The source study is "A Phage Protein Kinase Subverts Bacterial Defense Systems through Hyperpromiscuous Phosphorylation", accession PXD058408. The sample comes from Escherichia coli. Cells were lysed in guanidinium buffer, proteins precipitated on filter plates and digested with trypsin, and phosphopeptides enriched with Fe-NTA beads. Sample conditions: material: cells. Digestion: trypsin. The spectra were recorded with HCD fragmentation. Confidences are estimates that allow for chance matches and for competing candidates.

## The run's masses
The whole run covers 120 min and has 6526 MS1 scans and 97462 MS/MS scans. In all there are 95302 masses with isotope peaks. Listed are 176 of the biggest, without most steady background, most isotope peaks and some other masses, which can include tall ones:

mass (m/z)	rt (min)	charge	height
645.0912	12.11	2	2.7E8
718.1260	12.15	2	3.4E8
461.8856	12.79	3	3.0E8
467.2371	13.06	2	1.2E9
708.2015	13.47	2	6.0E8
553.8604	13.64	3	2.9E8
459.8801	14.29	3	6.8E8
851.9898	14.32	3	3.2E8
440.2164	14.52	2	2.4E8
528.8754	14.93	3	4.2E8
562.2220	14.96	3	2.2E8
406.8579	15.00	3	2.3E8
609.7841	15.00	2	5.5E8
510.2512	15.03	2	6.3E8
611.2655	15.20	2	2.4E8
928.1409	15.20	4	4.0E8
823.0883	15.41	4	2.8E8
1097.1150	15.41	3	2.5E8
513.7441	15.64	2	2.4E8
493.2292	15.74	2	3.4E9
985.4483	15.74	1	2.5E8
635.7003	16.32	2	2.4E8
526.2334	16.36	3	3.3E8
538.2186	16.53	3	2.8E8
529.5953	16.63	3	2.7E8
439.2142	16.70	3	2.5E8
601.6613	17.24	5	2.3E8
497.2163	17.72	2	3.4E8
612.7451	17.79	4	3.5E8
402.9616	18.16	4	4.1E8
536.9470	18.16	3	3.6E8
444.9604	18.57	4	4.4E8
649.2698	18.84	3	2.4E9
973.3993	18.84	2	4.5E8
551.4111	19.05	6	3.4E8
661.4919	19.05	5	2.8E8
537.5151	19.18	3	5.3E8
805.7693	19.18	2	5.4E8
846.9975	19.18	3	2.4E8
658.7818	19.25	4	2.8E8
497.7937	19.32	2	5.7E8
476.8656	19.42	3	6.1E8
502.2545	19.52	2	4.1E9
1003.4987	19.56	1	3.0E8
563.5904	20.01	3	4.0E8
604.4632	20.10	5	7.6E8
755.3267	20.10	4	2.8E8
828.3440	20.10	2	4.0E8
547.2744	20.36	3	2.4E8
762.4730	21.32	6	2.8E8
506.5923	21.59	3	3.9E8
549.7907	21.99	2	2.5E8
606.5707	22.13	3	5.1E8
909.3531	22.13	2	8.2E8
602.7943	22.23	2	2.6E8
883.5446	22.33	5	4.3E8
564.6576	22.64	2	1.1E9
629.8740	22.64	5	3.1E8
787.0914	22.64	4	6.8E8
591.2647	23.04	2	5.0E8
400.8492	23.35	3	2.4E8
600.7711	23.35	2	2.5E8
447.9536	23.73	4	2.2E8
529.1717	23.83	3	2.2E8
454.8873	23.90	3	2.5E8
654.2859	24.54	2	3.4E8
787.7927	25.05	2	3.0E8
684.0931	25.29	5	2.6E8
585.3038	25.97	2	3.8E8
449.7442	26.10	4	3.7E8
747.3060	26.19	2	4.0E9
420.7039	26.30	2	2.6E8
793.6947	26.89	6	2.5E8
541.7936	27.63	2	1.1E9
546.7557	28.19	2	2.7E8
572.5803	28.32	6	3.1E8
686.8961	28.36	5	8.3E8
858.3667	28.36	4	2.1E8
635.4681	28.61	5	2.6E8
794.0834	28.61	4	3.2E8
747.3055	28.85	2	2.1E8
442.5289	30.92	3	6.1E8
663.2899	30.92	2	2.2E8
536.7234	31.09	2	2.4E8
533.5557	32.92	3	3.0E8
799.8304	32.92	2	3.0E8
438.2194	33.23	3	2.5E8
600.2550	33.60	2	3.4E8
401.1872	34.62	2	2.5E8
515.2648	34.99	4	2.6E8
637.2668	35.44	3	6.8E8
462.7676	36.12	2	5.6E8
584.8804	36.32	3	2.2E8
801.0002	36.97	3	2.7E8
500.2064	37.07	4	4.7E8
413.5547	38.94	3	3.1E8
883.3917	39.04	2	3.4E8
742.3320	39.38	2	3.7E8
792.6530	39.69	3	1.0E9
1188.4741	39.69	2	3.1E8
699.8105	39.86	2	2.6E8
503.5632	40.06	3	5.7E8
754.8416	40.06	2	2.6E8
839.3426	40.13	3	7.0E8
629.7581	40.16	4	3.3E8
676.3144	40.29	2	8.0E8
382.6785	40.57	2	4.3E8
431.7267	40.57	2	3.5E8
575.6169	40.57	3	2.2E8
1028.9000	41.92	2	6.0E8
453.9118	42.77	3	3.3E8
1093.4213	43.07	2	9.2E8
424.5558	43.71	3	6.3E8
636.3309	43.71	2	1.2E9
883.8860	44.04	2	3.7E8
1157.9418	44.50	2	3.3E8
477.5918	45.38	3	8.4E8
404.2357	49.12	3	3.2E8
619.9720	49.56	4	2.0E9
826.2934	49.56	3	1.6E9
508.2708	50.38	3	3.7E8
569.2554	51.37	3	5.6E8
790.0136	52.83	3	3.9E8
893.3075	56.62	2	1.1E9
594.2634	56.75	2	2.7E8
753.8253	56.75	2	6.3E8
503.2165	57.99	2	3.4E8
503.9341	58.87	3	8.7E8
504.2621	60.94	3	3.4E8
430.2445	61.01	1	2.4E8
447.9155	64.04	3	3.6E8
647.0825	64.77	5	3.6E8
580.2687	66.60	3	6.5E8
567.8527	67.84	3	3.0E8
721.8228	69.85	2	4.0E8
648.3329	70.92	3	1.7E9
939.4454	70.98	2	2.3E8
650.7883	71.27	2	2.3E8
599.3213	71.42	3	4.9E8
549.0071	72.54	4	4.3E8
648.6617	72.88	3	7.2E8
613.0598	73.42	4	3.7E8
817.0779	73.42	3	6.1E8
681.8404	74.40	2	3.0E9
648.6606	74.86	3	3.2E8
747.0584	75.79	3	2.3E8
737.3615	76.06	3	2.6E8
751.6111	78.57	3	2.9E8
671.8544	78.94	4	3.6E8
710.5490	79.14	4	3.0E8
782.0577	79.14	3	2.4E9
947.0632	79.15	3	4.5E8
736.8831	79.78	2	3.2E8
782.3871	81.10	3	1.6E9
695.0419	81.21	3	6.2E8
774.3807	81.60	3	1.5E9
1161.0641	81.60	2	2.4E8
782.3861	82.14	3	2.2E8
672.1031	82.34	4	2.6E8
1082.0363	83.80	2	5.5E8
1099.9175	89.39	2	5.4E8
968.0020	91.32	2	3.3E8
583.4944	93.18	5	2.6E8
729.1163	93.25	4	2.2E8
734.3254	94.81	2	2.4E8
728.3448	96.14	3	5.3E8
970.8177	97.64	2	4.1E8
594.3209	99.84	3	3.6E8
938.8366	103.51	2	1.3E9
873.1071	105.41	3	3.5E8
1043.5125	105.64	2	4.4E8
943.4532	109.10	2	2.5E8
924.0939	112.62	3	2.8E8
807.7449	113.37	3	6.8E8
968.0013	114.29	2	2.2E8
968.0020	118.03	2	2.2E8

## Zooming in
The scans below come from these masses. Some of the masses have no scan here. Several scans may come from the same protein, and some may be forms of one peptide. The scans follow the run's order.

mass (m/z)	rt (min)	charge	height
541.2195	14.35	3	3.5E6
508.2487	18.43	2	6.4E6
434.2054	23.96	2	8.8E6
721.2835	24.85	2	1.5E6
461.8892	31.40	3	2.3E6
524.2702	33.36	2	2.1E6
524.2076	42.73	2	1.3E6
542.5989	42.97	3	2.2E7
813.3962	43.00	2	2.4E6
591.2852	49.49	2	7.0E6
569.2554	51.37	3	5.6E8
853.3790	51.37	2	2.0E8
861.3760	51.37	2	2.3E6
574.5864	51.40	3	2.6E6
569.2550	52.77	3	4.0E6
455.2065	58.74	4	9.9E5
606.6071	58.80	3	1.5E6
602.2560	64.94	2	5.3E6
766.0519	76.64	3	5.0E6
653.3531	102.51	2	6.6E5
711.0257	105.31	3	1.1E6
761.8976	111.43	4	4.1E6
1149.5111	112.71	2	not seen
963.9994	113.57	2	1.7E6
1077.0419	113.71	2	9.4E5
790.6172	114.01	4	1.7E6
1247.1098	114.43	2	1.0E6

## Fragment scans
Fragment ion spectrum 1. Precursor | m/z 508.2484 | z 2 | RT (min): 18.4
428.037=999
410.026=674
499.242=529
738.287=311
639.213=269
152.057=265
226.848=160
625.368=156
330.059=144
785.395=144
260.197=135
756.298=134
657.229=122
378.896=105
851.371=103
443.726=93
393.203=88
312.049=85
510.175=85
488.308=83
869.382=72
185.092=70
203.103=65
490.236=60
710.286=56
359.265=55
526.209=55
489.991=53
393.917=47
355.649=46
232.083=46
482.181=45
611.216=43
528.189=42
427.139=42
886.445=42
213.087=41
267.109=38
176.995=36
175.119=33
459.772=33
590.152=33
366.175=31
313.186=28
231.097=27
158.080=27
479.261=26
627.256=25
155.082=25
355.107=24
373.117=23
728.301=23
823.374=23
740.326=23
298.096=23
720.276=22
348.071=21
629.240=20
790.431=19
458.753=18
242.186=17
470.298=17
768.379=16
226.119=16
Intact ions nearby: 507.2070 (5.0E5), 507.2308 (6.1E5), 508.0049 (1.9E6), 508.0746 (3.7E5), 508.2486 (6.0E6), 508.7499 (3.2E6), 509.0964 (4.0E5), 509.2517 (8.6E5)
ID: ETC(+57.02)HEVLK
Est. probability: 99%
Runners-up: none
Marked peaks: 203.103 a2, 213.087 b2-H2O, 231.097 b2, 242.186 y2-H2O, 260.197 y2, 267.109 internal HE, 298.096 internal C(+57.02)H, 313.186 y5(2+), 359.265 y3, 366.175 internal HEV, 373.117 b3-H2O, 393.203 y6(2+), 427.139 internal C(+57.02)HE, 443.726 y7(2+), 470.298 y4-H2O, 479.261 internal HEVL, 488.308 y4, 499.242 precursor-H2O(2+), 510.175 b4-H2O, 526.209 internal C(+57.02)HEV, 528.189 b4, 625.368 y5, 639.213 b5-H2O, 657.229 b5, 728.301 a6, 738.287 b6-H2O, 756.298 b6, 785.395 y6, 851.371 b7-H2O, 869.382 b7, 886.445 y7

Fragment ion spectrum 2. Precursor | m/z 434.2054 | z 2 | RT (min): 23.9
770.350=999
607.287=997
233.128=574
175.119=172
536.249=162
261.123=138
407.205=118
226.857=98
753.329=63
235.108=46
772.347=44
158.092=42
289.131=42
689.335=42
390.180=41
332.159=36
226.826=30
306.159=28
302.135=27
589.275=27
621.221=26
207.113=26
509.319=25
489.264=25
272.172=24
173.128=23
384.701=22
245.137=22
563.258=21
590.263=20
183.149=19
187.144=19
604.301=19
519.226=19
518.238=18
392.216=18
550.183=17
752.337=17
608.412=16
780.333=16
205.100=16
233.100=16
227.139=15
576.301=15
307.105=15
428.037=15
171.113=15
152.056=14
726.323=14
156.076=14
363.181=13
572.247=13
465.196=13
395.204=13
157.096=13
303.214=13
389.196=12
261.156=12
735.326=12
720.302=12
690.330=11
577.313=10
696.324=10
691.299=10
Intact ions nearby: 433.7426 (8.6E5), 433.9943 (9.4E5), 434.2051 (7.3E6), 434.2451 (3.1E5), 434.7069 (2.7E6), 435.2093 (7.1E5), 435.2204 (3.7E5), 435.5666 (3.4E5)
ID: PYAETMR
Est. probability: 99%
Runners-up: none
Marked peaks: 158.092 y1-NH3, 175.119 y1, 207.113 internal YA-CO, 233.128 a2, 235.108 internal YA, 261.123 b2, 289.131 y2-NH3, 302.135 internal AET, 306.159 y2, 332.159 b3, 389.196 y3-H2O, 390.180 y3-NH3, 407.205 y3, 465.196 internal YAET, 518.238 y4-H2O, 519.226 y4-NH3, 536.249 y4, 589.275 y5-H2O, 590.263 y5-NH3, 607.287 y5, 752.337 y6-H2O, 753.329 y6-NH3, 770.350 y6

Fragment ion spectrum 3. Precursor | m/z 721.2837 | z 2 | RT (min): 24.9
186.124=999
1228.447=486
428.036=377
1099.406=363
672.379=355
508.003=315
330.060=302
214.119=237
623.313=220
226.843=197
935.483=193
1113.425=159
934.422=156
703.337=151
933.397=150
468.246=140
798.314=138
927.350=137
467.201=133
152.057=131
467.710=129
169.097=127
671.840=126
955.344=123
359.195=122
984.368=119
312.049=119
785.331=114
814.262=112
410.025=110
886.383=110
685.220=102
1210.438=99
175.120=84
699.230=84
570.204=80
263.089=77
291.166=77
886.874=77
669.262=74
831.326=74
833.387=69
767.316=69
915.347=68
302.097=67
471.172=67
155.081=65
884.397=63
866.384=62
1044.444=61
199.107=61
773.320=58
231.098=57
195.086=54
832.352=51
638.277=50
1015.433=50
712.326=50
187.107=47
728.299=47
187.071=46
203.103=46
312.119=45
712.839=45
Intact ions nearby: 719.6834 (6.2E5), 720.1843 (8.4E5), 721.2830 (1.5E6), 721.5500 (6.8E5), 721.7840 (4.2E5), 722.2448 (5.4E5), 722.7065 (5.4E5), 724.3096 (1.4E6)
ID: NVDGEIDC(+305.07)SGK
Est. probability: 90%
Runners-up: none
Marked peaks: 186.124 a2, 187.107 y2-NH3, 214.119 b2, 291.166 y3, 302.097 internal DGE, 312.119 b3-NH3, 699.230 y4, 814.262 y5, 927.350 y6, 1113.425 y8, 1210.438 y9-H2O, 1228.447 y9

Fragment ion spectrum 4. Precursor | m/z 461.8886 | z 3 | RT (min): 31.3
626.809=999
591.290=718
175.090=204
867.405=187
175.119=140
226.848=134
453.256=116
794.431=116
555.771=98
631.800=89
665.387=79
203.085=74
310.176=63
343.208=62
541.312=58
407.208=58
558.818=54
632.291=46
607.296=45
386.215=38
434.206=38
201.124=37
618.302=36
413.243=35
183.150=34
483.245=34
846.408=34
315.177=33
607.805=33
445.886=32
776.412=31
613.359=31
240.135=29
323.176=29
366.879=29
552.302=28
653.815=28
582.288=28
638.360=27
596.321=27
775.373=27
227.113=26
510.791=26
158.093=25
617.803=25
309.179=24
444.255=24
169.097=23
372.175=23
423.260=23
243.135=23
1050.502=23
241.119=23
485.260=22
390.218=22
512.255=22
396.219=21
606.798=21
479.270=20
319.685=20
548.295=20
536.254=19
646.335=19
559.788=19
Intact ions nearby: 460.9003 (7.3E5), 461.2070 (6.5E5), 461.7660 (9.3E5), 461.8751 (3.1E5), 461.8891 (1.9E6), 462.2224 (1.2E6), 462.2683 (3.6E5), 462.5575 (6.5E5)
Against scan 2, the neutral mass is about 516.25 Da heavier. Recurring here: scan 2's y1, y3 and y4.
ID: MAASRPYAETMR
Est. probability: 99%
Runners-up: none
Marked peaks: 158.093 y1-NH3, 175.090 a2, 175.119 y1, 203.085 b2, 315.177 internal ASR, 386.215 internal AASR, 407.208 y3, 434.206 y7(2+), 512.255 y8(2+), 536.254 y4, 555.771 y9(2+), 582.288 y10-H2O(2+), 591.290 y10(2+), 617.803 y11-H2O(2+), 618.302 y11-NH3(2+), 626.809 y11(2+), 867.405 y7
Looks chimeric with: KEIEIYK (2+), giving 310.176 y2, 423.260 y3, 552.302 y4, 613.359 b5, 665.387 y5, 794.431 y6

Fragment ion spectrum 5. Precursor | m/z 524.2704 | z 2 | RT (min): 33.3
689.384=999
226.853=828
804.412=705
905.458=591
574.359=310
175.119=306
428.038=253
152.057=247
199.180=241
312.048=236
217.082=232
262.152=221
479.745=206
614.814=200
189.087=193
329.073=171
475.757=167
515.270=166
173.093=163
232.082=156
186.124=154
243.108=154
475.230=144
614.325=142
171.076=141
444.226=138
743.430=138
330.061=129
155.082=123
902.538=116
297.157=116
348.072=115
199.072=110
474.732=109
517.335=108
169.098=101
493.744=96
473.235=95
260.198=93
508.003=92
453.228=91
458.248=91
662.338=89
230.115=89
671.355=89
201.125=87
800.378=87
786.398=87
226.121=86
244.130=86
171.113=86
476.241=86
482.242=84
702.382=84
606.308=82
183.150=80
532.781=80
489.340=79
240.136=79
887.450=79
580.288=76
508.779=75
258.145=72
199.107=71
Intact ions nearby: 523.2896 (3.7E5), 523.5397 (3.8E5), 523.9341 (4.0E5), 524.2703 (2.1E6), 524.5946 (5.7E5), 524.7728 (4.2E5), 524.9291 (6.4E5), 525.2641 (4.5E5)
ID: AATDN(+0.98)GGSLIK
Est. probability: 99%
Runners-up: none
Marked peaks: 226.121 b3-H2O, 240.136 internal GSL-H2O, 244.130 b3, 258.145 internal GSL, 260.198 y2, 444.226 y9-H2O(2+), 453.228 y9(2+), 479.745 y10-H2O(2+), 515.270 precursor-H2O(2+), 517.335 y5, 574.359 y6, 689.384 y7, 786.398 y8-H2O, 804.412 y8, 887.450 y9-H2O, 905.458 y9

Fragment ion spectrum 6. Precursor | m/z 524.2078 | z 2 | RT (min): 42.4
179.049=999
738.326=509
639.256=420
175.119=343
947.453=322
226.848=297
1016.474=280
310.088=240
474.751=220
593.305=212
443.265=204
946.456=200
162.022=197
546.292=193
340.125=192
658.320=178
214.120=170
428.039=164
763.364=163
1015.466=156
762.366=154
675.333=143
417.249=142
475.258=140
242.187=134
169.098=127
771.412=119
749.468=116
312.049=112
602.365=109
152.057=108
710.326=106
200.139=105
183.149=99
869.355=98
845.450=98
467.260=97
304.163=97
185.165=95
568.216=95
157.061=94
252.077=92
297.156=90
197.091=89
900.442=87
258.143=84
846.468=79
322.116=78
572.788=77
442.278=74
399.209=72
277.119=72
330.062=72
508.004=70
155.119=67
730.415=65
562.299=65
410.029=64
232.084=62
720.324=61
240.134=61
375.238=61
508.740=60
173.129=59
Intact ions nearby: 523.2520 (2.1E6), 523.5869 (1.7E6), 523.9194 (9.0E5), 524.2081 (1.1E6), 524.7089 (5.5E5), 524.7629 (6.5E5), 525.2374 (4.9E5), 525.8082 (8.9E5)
ID: DSHPMAVMC(+57.02)
Est. probability: 99%
Runners-up: none
Marked peaks: 179.049 y1, 310.088 y2, 322.116 b3-H2O, 340.125 b3, 399.209 internal PMAV, 568.216 b5, 639.256 b6, 710.326 a7, 738.326 b7, 869.355 b8

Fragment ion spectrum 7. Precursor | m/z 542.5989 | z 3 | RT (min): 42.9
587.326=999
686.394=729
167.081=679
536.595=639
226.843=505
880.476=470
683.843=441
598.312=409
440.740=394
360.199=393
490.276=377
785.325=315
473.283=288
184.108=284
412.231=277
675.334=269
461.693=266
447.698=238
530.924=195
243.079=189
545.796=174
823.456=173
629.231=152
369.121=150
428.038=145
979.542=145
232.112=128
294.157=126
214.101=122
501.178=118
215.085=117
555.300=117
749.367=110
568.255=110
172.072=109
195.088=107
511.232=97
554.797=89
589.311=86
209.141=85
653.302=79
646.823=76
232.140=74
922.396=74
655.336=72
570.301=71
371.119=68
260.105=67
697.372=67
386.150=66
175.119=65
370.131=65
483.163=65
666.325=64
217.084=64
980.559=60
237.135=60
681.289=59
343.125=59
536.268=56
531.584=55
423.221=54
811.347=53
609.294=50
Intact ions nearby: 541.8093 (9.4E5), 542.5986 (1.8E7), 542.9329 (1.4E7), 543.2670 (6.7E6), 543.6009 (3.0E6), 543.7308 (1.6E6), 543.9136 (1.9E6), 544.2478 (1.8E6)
ID: QMGNSEVGHVNLGAGR
Est. probability: 99%
Runners-up: none
Marked peaks: 172.072 internal GN, 175.119 y1, 195.088 internal GH, 209.141 internal HV-CO, 217.084 internal SE, 232.112 a2, 232.140 y2, 237.135 internal HV, 243.079 b2-NH3, 260.105 b2, 294.157 internal VGH, 360.199 y4, 412.231 y8(2+), 440.740 y9(2+), 461.693 b9-H2O(2+), 473.283 y5, 490.276 y10(2+), 501.178 b5-NH3, 511.232 b10-H2O(2+), 536.595 precursor-H2O(3+), 545.796 y11-H2O(2+), 554.797 y11(2+), 555.300 y11(2+)+i, 568.255 b11-H2O(2+), 570.301 y6-NH3, 587.326 y6, 589.311 y12-H2O(2+), 598.312 y12(2+), 629.231 b6-H2O, 646.823 y13-NH3(2+), 653.302 b13-H2O(2+), 655.336 y13(2+), 675.334 y14-NH3(2+), 683.843 y14(2+), 686.394 y7, 749.367 y15(2+), 785.325 b8-H2O, 823.456 y8, 880.476 y9, 979.542 y10

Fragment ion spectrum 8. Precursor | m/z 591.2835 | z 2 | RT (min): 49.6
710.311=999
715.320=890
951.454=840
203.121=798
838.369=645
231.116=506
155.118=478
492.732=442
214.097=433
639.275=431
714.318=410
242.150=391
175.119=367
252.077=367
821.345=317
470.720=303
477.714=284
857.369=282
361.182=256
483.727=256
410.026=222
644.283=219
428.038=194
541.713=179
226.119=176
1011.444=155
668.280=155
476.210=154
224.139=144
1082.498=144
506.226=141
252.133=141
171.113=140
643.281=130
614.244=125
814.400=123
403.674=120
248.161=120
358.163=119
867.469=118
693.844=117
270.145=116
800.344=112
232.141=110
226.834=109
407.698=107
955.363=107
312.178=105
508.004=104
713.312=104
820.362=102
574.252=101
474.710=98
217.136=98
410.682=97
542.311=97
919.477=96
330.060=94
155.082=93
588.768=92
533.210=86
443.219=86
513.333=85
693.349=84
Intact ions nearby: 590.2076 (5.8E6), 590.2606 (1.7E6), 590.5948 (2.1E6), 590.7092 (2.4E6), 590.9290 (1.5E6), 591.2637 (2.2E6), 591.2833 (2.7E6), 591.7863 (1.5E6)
ID: VMLQAYDEGR
Est. probability: 99%
Runners-up: none
Marked peaks: 175.119 y1, 203.121 a2, 231.116 b2, 232.141 y2, 361.182 y3, 410.682 y7-H2O(2+), 476.210 y4, 639.275 y5, 710.311 y6, 820.362 y7-H2O, 821.345 y7-NH3, 838.369 y7, 951.454 y8, 1082.498 y9

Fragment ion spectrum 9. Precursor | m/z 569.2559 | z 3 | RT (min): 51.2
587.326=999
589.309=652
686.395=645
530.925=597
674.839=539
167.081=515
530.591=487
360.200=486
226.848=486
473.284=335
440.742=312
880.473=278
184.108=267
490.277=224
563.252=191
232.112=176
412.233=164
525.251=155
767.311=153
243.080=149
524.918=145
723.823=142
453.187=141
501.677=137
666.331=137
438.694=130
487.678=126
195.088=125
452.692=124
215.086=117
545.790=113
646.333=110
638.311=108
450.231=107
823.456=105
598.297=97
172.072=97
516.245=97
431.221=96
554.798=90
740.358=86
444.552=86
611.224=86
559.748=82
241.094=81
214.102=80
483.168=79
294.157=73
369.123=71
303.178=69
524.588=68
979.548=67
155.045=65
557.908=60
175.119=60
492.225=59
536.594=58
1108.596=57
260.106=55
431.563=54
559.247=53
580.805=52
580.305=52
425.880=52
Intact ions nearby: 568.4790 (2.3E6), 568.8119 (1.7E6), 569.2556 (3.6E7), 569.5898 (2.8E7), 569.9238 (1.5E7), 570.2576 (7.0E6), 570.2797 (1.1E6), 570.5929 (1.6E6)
Relative to scan 7, the neutral mass is about 79.97 Da heavier. The peaks in common include scan 7's y7, y8, y8(2+), y9, y9(2+), y10, y10(2+) and y11(2+). Moved by the same mass, divided by the ion's charge: that scan's y14(2+) to 723.823.
ID: QMGNS(+79.97)EVGHVNLGAGR
Est. probability: 99%
Runners-up: none
Marked peaks: 172.072 internal GN, 175.119 y1, 195.088 internal GH, 232.112 a2, 243.080 b2-NH3, 260.106 b2, 294.157 internal VGH, 303.178 y3, 360.200 y4, 412.233 y8(2+), 440.742 y9(2+), 473.284 y5, 490.277 y10(2+), 501.677 b9-H2O(2+), 536.594 precursor-H3PO4(3+), 545.790 y11-H2O(2+), 554.798 y11(2+), 563.252 precursor-H2O(3+), 587.326 y6, 589.309 y12-H3PO4(2+), 646.333 y13-H3PO4(2+), 674.839 y14-H3PO4(2+), 686.395 y7, 723.823 y14(2+), 740.358 y15-H3PO4(2+), 823.456 y8, 880.473 y9, 979.548 y10, 1108.596 y11

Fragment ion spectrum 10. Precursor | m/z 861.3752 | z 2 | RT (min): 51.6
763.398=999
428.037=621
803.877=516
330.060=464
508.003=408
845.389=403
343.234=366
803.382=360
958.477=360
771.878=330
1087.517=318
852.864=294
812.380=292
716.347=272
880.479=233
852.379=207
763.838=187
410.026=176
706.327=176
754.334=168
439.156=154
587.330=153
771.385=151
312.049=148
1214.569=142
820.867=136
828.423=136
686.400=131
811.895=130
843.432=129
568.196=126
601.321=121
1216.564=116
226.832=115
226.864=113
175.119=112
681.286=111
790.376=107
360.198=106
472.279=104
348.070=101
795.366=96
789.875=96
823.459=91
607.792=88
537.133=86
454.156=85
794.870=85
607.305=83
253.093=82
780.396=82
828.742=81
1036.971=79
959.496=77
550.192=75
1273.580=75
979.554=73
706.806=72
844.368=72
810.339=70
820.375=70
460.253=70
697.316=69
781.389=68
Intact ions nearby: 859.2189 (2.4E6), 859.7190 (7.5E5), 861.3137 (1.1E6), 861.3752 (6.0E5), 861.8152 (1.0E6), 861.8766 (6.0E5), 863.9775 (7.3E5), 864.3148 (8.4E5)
Against scan 9, this peptide measures about 15.99 Da heavier. Recurring here: that scan's y1, y4, y6, y7, y8, y9 and y10.
ID: QM(+15.99)GNS(+79.97)EVGHVNLGAGR
Est. probability: 85%
Runners-up: something else 15%
Marked peaks: 175.119 y1, 360.198 y4, 587.330 y6, 686.400 y7, 823.459 y8, 852.379 precursor-H2O(2+), 852.864 precursor-NH3(2+), 880.479 y9, 979.554 y10

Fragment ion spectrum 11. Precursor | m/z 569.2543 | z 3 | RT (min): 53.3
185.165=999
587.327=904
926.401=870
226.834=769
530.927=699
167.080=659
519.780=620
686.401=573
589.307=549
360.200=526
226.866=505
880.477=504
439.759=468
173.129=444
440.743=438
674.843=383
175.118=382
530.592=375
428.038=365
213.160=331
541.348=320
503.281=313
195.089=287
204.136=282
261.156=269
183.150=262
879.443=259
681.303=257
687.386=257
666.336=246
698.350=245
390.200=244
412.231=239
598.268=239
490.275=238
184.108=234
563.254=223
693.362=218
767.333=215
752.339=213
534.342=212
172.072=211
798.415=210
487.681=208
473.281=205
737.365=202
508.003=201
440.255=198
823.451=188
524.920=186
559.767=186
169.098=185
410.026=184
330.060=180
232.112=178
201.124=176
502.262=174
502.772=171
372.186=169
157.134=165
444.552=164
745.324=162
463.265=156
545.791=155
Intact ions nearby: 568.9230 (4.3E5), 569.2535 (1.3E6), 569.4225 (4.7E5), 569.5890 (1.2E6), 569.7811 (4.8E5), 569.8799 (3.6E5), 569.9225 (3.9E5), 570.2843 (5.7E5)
The same precursor as scan 9, but 2 min later. Recurring here: that scan's y5, y6, y7, y8, y8(2+), y9, y9(2+) and y10(2+).
ID: QMGNS(+79.97)EVGHVNLGAGR
Est. probability: 99%
Runners-up: none
Marked peaks: 175.118 y1, 232.112 a2, 360.200 y4, 412.231 y8(2+), 440.743 y9(2+), 473.281 y5, 490.275 y10(2+), 545.791 y11-H2O(2+), 563.254 precursor-H2O(3+), 587.327 y6, 589.307 y12-H3PO4(2+), 674.843 y14-H3PO4(2+), 686.401 y7, 823.451 y8, 880.477 y9

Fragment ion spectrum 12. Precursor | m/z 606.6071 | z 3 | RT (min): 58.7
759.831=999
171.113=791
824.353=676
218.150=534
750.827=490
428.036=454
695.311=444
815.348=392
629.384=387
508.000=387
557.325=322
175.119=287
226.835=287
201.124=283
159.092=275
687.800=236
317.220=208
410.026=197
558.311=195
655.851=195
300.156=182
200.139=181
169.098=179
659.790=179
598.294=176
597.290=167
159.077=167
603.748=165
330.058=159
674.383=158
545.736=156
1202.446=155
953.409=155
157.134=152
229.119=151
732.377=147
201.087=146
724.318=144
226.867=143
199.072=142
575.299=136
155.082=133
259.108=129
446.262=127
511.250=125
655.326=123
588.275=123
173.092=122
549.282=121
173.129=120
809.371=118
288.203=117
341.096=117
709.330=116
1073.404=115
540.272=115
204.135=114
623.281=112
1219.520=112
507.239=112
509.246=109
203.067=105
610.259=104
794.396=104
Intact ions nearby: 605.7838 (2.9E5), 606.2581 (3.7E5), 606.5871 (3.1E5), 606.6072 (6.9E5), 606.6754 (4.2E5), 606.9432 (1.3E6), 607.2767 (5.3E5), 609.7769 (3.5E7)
ID: AVEALDHC(+305.07)VEEVAK
Est. probability: 90%
Runners-up: none
Marked peaks: 171.113 b2, 200.139 y2-H2O, 201.124 y2-NH3, 218.150 y2, 300.156 b3, 317.220 y3, 446.262 y4, 575.299 y5, 610.259 y8(2+), 724.318 y10(2+), 750.827 y11-H2O(2+), 759.831 y11(2+), 815.348 y12-H2O(2+), 824.353 y12(2+), 1219.520 y8

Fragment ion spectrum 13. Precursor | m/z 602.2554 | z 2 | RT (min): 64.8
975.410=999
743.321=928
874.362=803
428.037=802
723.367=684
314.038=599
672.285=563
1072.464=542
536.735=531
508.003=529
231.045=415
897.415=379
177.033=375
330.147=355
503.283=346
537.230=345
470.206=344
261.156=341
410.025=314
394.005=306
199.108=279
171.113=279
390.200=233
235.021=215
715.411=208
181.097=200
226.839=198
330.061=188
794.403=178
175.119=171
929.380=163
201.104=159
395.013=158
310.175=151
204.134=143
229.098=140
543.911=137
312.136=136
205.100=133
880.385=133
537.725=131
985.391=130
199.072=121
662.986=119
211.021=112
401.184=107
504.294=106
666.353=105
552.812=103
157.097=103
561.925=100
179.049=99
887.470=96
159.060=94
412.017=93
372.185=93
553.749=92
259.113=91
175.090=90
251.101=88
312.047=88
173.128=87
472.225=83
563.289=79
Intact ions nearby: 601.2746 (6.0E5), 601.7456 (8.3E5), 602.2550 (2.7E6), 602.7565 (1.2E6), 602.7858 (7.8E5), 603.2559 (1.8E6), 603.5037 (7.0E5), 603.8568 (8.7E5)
ID: MPTMAAMC(+57.02)YK
Est. probability: 99%
Runners-up: none
Marked peaks: 201.104 a2, 229.098 b2, 310.175 y2, 312.136 b3-H2O, 330.147 b3, 401.184 internal PTMA, 470.206 y3, 472.225 internal PTMAA, 536.735 y9(2+), 672.285 y5, 743.321 y6, 874.362 y7, 975.410 y8, 1072.464 y9

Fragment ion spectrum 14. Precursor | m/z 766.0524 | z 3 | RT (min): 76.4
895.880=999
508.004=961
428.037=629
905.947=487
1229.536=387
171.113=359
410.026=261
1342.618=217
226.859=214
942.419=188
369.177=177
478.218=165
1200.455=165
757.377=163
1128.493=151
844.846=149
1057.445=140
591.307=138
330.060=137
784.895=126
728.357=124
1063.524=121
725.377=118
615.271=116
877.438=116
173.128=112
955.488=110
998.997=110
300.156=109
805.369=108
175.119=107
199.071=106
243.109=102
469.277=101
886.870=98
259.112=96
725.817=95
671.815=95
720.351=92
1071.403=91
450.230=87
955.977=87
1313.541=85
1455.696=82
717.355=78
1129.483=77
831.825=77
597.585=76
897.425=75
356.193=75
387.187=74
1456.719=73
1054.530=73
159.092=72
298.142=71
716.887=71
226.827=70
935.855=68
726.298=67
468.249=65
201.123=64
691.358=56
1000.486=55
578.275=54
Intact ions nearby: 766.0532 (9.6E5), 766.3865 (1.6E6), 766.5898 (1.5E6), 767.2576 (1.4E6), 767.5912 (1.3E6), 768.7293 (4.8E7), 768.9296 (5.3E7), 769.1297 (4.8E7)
ID: AVESVGGQLLITADHGNAEQMR
Est. probability: 99%
Runners-up: none
Marked peaks: 171.113 b2, 175.119 y1, 243.109 internal GGQ, 300.156 b3, 356.193 internal GGQL, 369.177 b4-H2O, 387.187 b4, 468.249 b5-H2O, 615.271 y11(2+), 671.815 y12(2+), 728.357 b8, 784.895 y14(2+), 805.369 y7, 877.438 y16(2+), 897.425 y17-NH3(2+), 905.947 y17(2+), 942.419 y8, 955.488 y18(2+), 998.997 y19(2+), 1057.445 y9, 1063.524 y20(2+), 1128.493 y10, 1229.536 y11, 1342.618 y12, 1455.696 y13

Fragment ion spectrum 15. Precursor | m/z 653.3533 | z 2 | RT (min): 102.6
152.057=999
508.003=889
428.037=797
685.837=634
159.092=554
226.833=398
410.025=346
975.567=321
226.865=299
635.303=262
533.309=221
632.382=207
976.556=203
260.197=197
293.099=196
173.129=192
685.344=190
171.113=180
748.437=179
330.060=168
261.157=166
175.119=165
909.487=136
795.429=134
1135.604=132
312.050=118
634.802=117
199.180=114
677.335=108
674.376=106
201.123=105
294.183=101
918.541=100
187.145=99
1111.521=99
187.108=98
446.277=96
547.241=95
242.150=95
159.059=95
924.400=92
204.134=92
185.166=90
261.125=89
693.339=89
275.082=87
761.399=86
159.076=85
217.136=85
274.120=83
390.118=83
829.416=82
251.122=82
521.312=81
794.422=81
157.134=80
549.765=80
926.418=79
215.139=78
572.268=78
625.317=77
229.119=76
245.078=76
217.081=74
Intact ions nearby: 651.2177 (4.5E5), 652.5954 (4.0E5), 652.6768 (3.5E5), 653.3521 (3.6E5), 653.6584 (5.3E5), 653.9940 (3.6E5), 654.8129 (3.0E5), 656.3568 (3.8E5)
ID: GLC(+57.02)GGLNINLFK
Est. probability: 90%
Runners-up: none
Marked peaks: 171.113 b2, 294.183 y2, 521.312 y4, 748.437 y6, 918.541 y8, 975.567 y9, 1135.604 y10

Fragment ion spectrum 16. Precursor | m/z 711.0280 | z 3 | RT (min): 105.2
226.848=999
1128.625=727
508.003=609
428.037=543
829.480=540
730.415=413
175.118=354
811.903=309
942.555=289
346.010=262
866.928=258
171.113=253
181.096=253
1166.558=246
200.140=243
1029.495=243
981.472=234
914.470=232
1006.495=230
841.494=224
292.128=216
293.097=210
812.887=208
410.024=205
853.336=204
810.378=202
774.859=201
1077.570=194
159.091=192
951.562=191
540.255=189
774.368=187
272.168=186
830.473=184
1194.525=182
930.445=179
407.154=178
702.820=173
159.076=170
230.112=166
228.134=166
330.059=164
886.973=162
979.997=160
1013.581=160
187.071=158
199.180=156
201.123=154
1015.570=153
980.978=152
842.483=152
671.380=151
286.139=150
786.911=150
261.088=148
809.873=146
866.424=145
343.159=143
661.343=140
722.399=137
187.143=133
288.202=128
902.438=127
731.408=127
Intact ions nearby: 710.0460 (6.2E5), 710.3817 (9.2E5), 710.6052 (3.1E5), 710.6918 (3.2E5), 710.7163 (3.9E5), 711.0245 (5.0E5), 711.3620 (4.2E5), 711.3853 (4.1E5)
ID: GITGALAAFYHDSLDVNNPR
Est. probability: 85%
Runners-up: something else 15%
Marked peaks: 171.113 b2, 175.118 y1, 272.168 y2, 774.368 y13(2+), 809.873 y14(2+), 810.378 y14(2+)+i, 866.424 y15(2+), 866.928 y15(2+)+i, 914.470 y8, 930.445 b18(2+), 980.978 y18(2+), 981.472 y18(2+)+i, 1029.495 y9, 1166.558 y10

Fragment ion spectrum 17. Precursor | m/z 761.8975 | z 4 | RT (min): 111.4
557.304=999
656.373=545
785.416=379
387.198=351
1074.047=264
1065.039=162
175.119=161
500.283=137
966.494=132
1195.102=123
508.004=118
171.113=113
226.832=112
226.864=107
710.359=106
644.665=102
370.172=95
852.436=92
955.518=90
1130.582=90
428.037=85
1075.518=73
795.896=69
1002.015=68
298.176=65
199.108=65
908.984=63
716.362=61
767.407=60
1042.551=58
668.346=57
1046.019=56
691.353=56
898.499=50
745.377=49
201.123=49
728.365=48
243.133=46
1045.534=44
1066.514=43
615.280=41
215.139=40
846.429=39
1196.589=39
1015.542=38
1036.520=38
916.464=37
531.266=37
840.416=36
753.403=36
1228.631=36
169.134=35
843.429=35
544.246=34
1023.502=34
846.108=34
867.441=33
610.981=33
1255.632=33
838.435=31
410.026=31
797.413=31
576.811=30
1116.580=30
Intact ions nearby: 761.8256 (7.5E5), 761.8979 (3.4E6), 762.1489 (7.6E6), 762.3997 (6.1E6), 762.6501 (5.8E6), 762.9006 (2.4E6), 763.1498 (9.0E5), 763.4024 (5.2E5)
ID: TPVMDALWANRPHTLIDASGLEVGLPDR
Est. probability: 99%
Runners-up: none
Marked peaks: 171.113 a2, 175.119 y1, 199.108 b2, 215.139 internal TL, 243.133 internal LE, 298.176 b3, 370.172 y3-NH3, 387.198 y3, 500.283 y4, 544.246 b5, 557.304 y5, 615.280 b6, 644.665 b17(3+), 656.373 y6, 668.346 b18(3+), 710.359 b7-H2O, 716.362 b20(3+), 728.365 b7, 745.377 b13(2+), 767.407 y7-H2O, 785.416 y7, 795.896 b14(2+), 838.435 y16-NH3(2+), 843.429 b15-H2O(2+), 852.436 b15(2+), 898.499 y8, 908.984 b16(2+), 916.464 y25(3+), 955.518 y9, 966.494 b17(2+), 1002.015 b18(2+), 1036.520 b19-H2O(2+), 1042.551 y10, 1045.534 b19(2+), 1065.039 b20-H2O(2+), 1074.047 b20(2+), 1130.582 b21(2+), 1195.102 b22(2+), 1255.632 b11

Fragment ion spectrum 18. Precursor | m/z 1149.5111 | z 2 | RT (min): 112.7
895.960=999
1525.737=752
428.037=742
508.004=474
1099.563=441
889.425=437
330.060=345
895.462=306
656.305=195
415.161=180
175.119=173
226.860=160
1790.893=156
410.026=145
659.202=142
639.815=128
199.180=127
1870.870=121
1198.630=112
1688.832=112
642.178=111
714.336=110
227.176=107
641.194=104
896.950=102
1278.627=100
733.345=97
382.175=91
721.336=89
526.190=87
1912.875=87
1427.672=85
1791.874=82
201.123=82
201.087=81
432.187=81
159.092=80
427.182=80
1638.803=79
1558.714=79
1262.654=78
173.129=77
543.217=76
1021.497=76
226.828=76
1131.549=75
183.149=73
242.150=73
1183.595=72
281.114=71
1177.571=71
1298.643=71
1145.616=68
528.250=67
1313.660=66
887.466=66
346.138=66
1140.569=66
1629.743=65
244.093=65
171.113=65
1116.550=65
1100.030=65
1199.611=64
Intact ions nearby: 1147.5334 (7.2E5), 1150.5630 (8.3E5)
ID: AEGQPDAAMEDGDALIFMNFR
Est. probability: 90%
Runners-up: none
Marked peaks: 175.119 y1, 201.087 b2, 714.336 y5, 1183.595 y10, 1298.643 y11, 1427.672 y12, 1558.714 y13, 1629.743 y14, 1912.875 y17

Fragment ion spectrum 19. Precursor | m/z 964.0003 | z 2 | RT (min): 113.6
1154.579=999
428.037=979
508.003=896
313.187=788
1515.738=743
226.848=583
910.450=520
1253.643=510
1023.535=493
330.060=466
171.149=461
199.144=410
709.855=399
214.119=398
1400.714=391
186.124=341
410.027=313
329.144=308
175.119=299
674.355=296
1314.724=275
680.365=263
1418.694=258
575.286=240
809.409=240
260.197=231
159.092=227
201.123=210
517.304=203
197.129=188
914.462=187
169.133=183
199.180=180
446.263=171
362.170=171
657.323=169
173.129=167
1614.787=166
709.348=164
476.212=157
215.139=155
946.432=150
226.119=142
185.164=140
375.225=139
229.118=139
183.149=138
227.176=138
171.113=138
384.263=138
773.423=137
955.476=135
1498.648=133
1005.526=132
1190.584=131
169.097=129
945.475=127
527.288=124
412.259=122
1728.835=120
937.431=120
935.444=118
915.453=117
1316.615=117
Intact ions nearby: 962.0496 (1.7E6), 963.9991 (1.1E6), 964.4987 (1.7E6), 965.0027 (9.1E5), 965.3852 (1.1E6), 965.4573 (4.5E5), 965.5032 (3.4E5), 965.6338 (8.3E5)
ID: VVNVDFVMLTEYAADIK
Est. probability: 99%
Runners-up: none
Marked peaks: 171.149 a2, 186.124 internal VN-CO, 197.129 internal LT-H2O, 199.144 b2, 201.123 internal DI-CO, 214.119 internal VN, 215.139 internal LT, 229.118 internal DI, 260.197 y2, 313.187 b3, 329.144 internal NVD, 362.170 internal VDF, 375.225 y3, 384.263 a4, 412.259 b4, 446.263 y4, 476.212 internal NVDF, 517.304 y5, 527.288 b5, 657.323 b6-NH3, 674.355 b6, 680.365 y6, 773.423 b7, 809.409 y7, 910.450 y8, 914.462 y16(2+), 955.476 precursor-NH3(2+), 1005.526 y9-H2O, 1023.535 y9, 1154.579 y10, 1253.643 y11, 1400.714 y12, 1515.738 y13, 1614.787 y14, 1728.835 y15

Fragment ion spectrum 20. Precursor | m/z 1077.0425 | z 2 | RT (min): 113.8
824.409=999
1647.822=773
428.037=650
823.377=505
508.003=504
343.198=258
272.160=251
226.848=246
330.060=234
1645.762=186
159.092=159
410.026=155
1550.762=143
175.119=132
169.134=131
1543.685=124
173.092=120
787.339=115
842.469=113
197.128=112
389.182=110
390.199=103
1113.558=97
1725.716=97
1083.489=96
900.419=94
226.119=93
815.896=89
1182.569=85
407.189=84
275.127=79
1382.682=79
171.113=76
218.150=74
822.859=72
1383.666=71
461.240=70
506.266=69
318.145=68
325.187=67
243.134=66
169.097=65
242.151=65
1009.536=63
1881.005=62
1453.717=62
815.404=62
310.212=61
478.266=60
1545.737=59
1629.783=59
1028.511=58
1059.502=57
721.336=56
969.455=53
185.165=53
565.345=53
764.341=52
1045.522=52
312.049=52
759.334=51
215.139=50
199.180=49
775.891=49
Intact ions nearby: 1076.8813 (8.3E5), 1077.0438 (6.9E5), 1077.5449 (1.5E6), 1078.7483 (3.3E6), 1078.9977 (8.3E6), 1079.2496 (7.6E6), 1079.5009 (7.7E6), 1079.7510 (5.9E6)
ID: TAVAYPPASLVNTFGEWMAK
Est. probability: 99%
Runners-up: none
Marked peaks: 159.092 imm. W, 169.097 internal PA, 171.113 internal AV, 173.092 b2, 218.150 y2, 242.151 internal AVA, 272.160 b3, 325.187 b4-H2O, 343.198 b4, 478.266 a5, 506.266 b5, 721.336 y6, 775.891 y14(2+), 815.404 y15-H2O(2+), 815.896 y15-NH3(2+), 824.409 y15(2+), 969.455 y8, 1083.489 y9, 1182.569 y10, 1382.682 y12, 1453.717 y13, 1550.762 y14, 1647.822 y15

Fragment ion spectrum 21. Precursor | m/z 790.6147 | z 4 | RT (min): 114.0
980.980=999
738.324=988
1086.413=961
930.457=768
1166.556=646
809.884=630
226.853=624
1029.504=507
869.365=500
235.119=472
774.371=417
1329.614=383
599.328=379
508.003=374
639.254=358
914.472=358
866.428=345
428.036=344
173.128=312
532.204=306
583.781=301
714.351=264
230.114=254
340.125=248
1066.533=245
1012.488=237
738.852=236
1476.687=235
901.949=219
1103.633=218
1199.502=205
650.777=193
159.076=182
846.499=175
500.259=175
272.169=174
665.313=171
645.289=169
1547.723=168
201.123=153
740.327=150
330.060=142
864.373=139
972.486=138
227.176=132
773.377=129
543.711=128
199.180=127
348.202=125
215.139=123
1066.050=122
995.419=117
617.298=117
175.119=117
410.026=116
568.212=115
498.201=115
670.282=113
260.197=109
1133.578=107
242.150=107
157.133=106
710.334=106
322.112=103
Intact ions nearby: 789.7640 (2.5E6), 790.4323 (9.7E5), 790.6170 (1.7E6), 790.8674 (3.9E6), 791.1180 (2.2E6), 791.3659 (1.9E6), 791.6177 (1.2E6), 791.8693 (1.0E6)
Compared with scan 16, the neutral mass is about 1028.37 Da heavier. Recurring here: scan 16's y2, y8, y9, y10, y13(2+), y14(2+), y15(2+) and y18(2+). Shifted by that mass: that scan's b2 to 1199.502 (b11 here).
ID: DSHPMAVMC(+57.02)GITGALAAFYHDSLDVNNPR
Est. probability: 99%
Runners-up: none
Marked peaks: 159.076 internal TG, 173.128 internal SL-CO, 175.119 y1, 201.123 internal SL, 215.139 internal IT, 230.114 internal TGA, 235.119 internal HP, 242.150 internal GAL, 272.169 y2, 322.112 b3-H2O, 340.125 b3, 500.259 y4, 543.711 b10(2+), 568.212 b5, 583.781 y10(2+), 599.328 y5, 639.254 b6, 650.777 b12(2+), 665.313 y11(2+), 670.282 b13-H2O(2+), 710.334 a7, 714.351 y6, 738.324 b7, 738.852 y12(2+), 774.371 y13(2+), 809.884 y14(2+), 866.428 y15(2+), 869.365 b8, 901.949 y16(2+), 914.472 y8, 930.457 y17(2+), 980.980 y18(2+), 1029.504 y9, 1086.413 b10, 1166.556 y10, 1199.502 b11, 1329.614 y11, 1476.687 y12, 1547.723 y13

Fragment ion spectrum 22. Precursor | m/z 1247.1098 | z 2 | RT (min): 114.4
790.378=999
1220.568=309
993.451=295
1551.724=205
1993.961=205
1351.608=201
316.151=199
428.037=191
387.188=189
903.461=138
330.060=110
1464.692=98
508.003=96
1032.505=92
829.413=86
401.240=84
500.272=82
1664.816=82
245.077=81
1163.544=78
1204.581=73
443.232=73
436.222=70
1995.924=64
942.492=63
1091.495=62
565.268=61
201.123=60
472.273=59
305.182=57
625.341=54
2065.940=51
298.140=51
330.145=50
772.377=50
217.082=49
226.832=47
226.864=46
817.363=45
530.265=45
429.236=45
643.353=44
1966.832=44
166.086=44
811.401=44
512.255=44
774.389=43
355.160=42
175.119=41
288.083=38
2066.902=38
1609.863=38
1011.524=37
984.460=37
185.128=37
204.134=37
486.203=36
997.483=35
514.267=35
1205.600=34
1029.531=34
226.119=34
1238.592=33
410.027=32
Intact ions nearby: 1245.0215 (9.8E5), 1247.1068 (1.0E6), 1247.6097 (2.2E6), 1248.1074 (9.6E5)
ID: LSDIAPTMLSLMGMEIPQEMTGK
Est. probability: 99%
Runners-up: none
Marked peaks: 185.128 internal IA, 201.123 b2, 204.134 y2, 226.119 internal PQ, 298.140 b3-H2O, 305.182 y3, 316.151 b3, 355.160 internal PQE, 387.188 internal SDIA, 401.240 a4, 429.236 b4, 436.222 y4, 443.232 internal PTML, 486.203 internal PQEM, 500.272 b5, 530.265 internal PTMLS, 565.268 y5, 643.353 internal PTMLSL, 790.378 y7, 811.401 b8-H2O, 829.413 b8, 903.461 y8, 942.492 b9, 997.483 y18(2+), 1011.524 b10-H2O, 1029.531 b10, 1032.505 y9, 1163.544 y10, 1220.568 y11, 1238.592 precursor-NH3(2+), 1351.608 y12, 1464.692 y13, 1551.724 y14, 1664.816 y15, 1993.961 y18

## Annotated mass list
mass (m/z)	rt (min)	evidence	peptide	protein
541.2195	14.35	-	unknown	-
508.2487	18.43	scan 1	ETC(+57.02)HEVLK	gltA
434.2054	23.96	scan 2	PYAETMR	atpG
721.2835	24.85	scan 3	NVDGEIDC(+305.07)SGK	ycdX
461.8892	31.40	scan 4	MAASRPYAETMR	atpG
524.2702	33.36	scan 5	AATDN(+0.98)GGSLIK	atpG
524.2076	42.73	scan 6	DSHPMAVMC(+57.02)	gltA
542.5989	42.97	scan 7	QMGNSEVGHVNLGAGR	gpmI
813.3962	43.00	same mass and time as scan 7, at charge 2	QMGNSEVGHVNLGAGR	gpmI
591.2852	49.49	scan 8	VMLQAYDEGR	atpG
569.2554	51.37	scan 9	QMGNS(+79.97)EVGHVNLGAGR	gpmI
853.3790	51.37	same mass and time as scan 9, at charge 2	QMGNS(+79.97)EVGHVNLGAGR	gpmI
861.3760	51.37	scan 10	QM(+15.99)GNS(+79.97)EVGHVNLGAGR	gpmI
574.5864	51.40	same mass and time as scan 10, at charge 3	QM(+15.99)GNS(+79.97)EVGHVNLGAGR	gpmI
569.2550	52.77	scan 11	QMGNS(+79.97)EVGHVNLGAGR	gpmI
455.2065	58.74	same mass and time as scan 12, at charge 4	AVEALDHC(+305.07)VEEVAK	gpmI
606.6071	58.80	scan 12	AVEALDHC(+305.07)VEEVAK	gpmI
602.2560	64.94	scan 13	MPTMAAMC(+57.02)YK	gltA
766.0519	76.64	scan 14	AVESVGGQLLITADHGNAEQMR	gpmI
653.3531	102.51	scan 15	GLC(+57.02)GGLNINLFK	atpG
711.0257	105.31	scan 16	GITGALAAFYHDSLDVNNPR	gltA
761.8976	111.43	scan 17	TPVMDALWANRPHTLIDASGLEVGLPDR	gpmI
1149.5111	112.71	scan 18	AEGQPDAAMEDGDALIFMNFR	gpmI
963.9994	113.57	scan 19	VVNVDFVMLTEYAADIK	gpmI
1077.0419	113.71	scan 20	TAVAYPPASLVNTFGEWMAK	gpmI
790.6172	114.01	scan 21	DSHPMAVMC(+57.02)GITGALAAFYHDSLDVNNPR	gltA
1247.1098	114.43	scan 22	LSDIAPTMLSLMGMEIPQEMTGK	gpmI

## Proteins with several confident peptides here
- Scans 1, 6, 13, 16 and 21: 5 peptides of Citrate synthase (gltA, P0ABH7). These scans cover residues 128-156, 169-178 and 321-328 of its 427 residues.
- Scans 2, 4, 5, 8 and 15: 5 peptides of ATP synthase gamma chain (atpG, P0ABA8). These scans cover residues 39-50, 86-97, 155-164 and 249-259 of its 287 residues.
- Scans 7, 9, 10, 11, 12, 14, 17, 18, 19, 20 and 22: 8 peptides of 2,3-bisphosphoglycerate-independent phosphoglycerate mutase (gpmI, Q8XDE9). These scans cover residues 32-75, 243-263, 287-323, 417-452 and 486-508 of its 514 residues.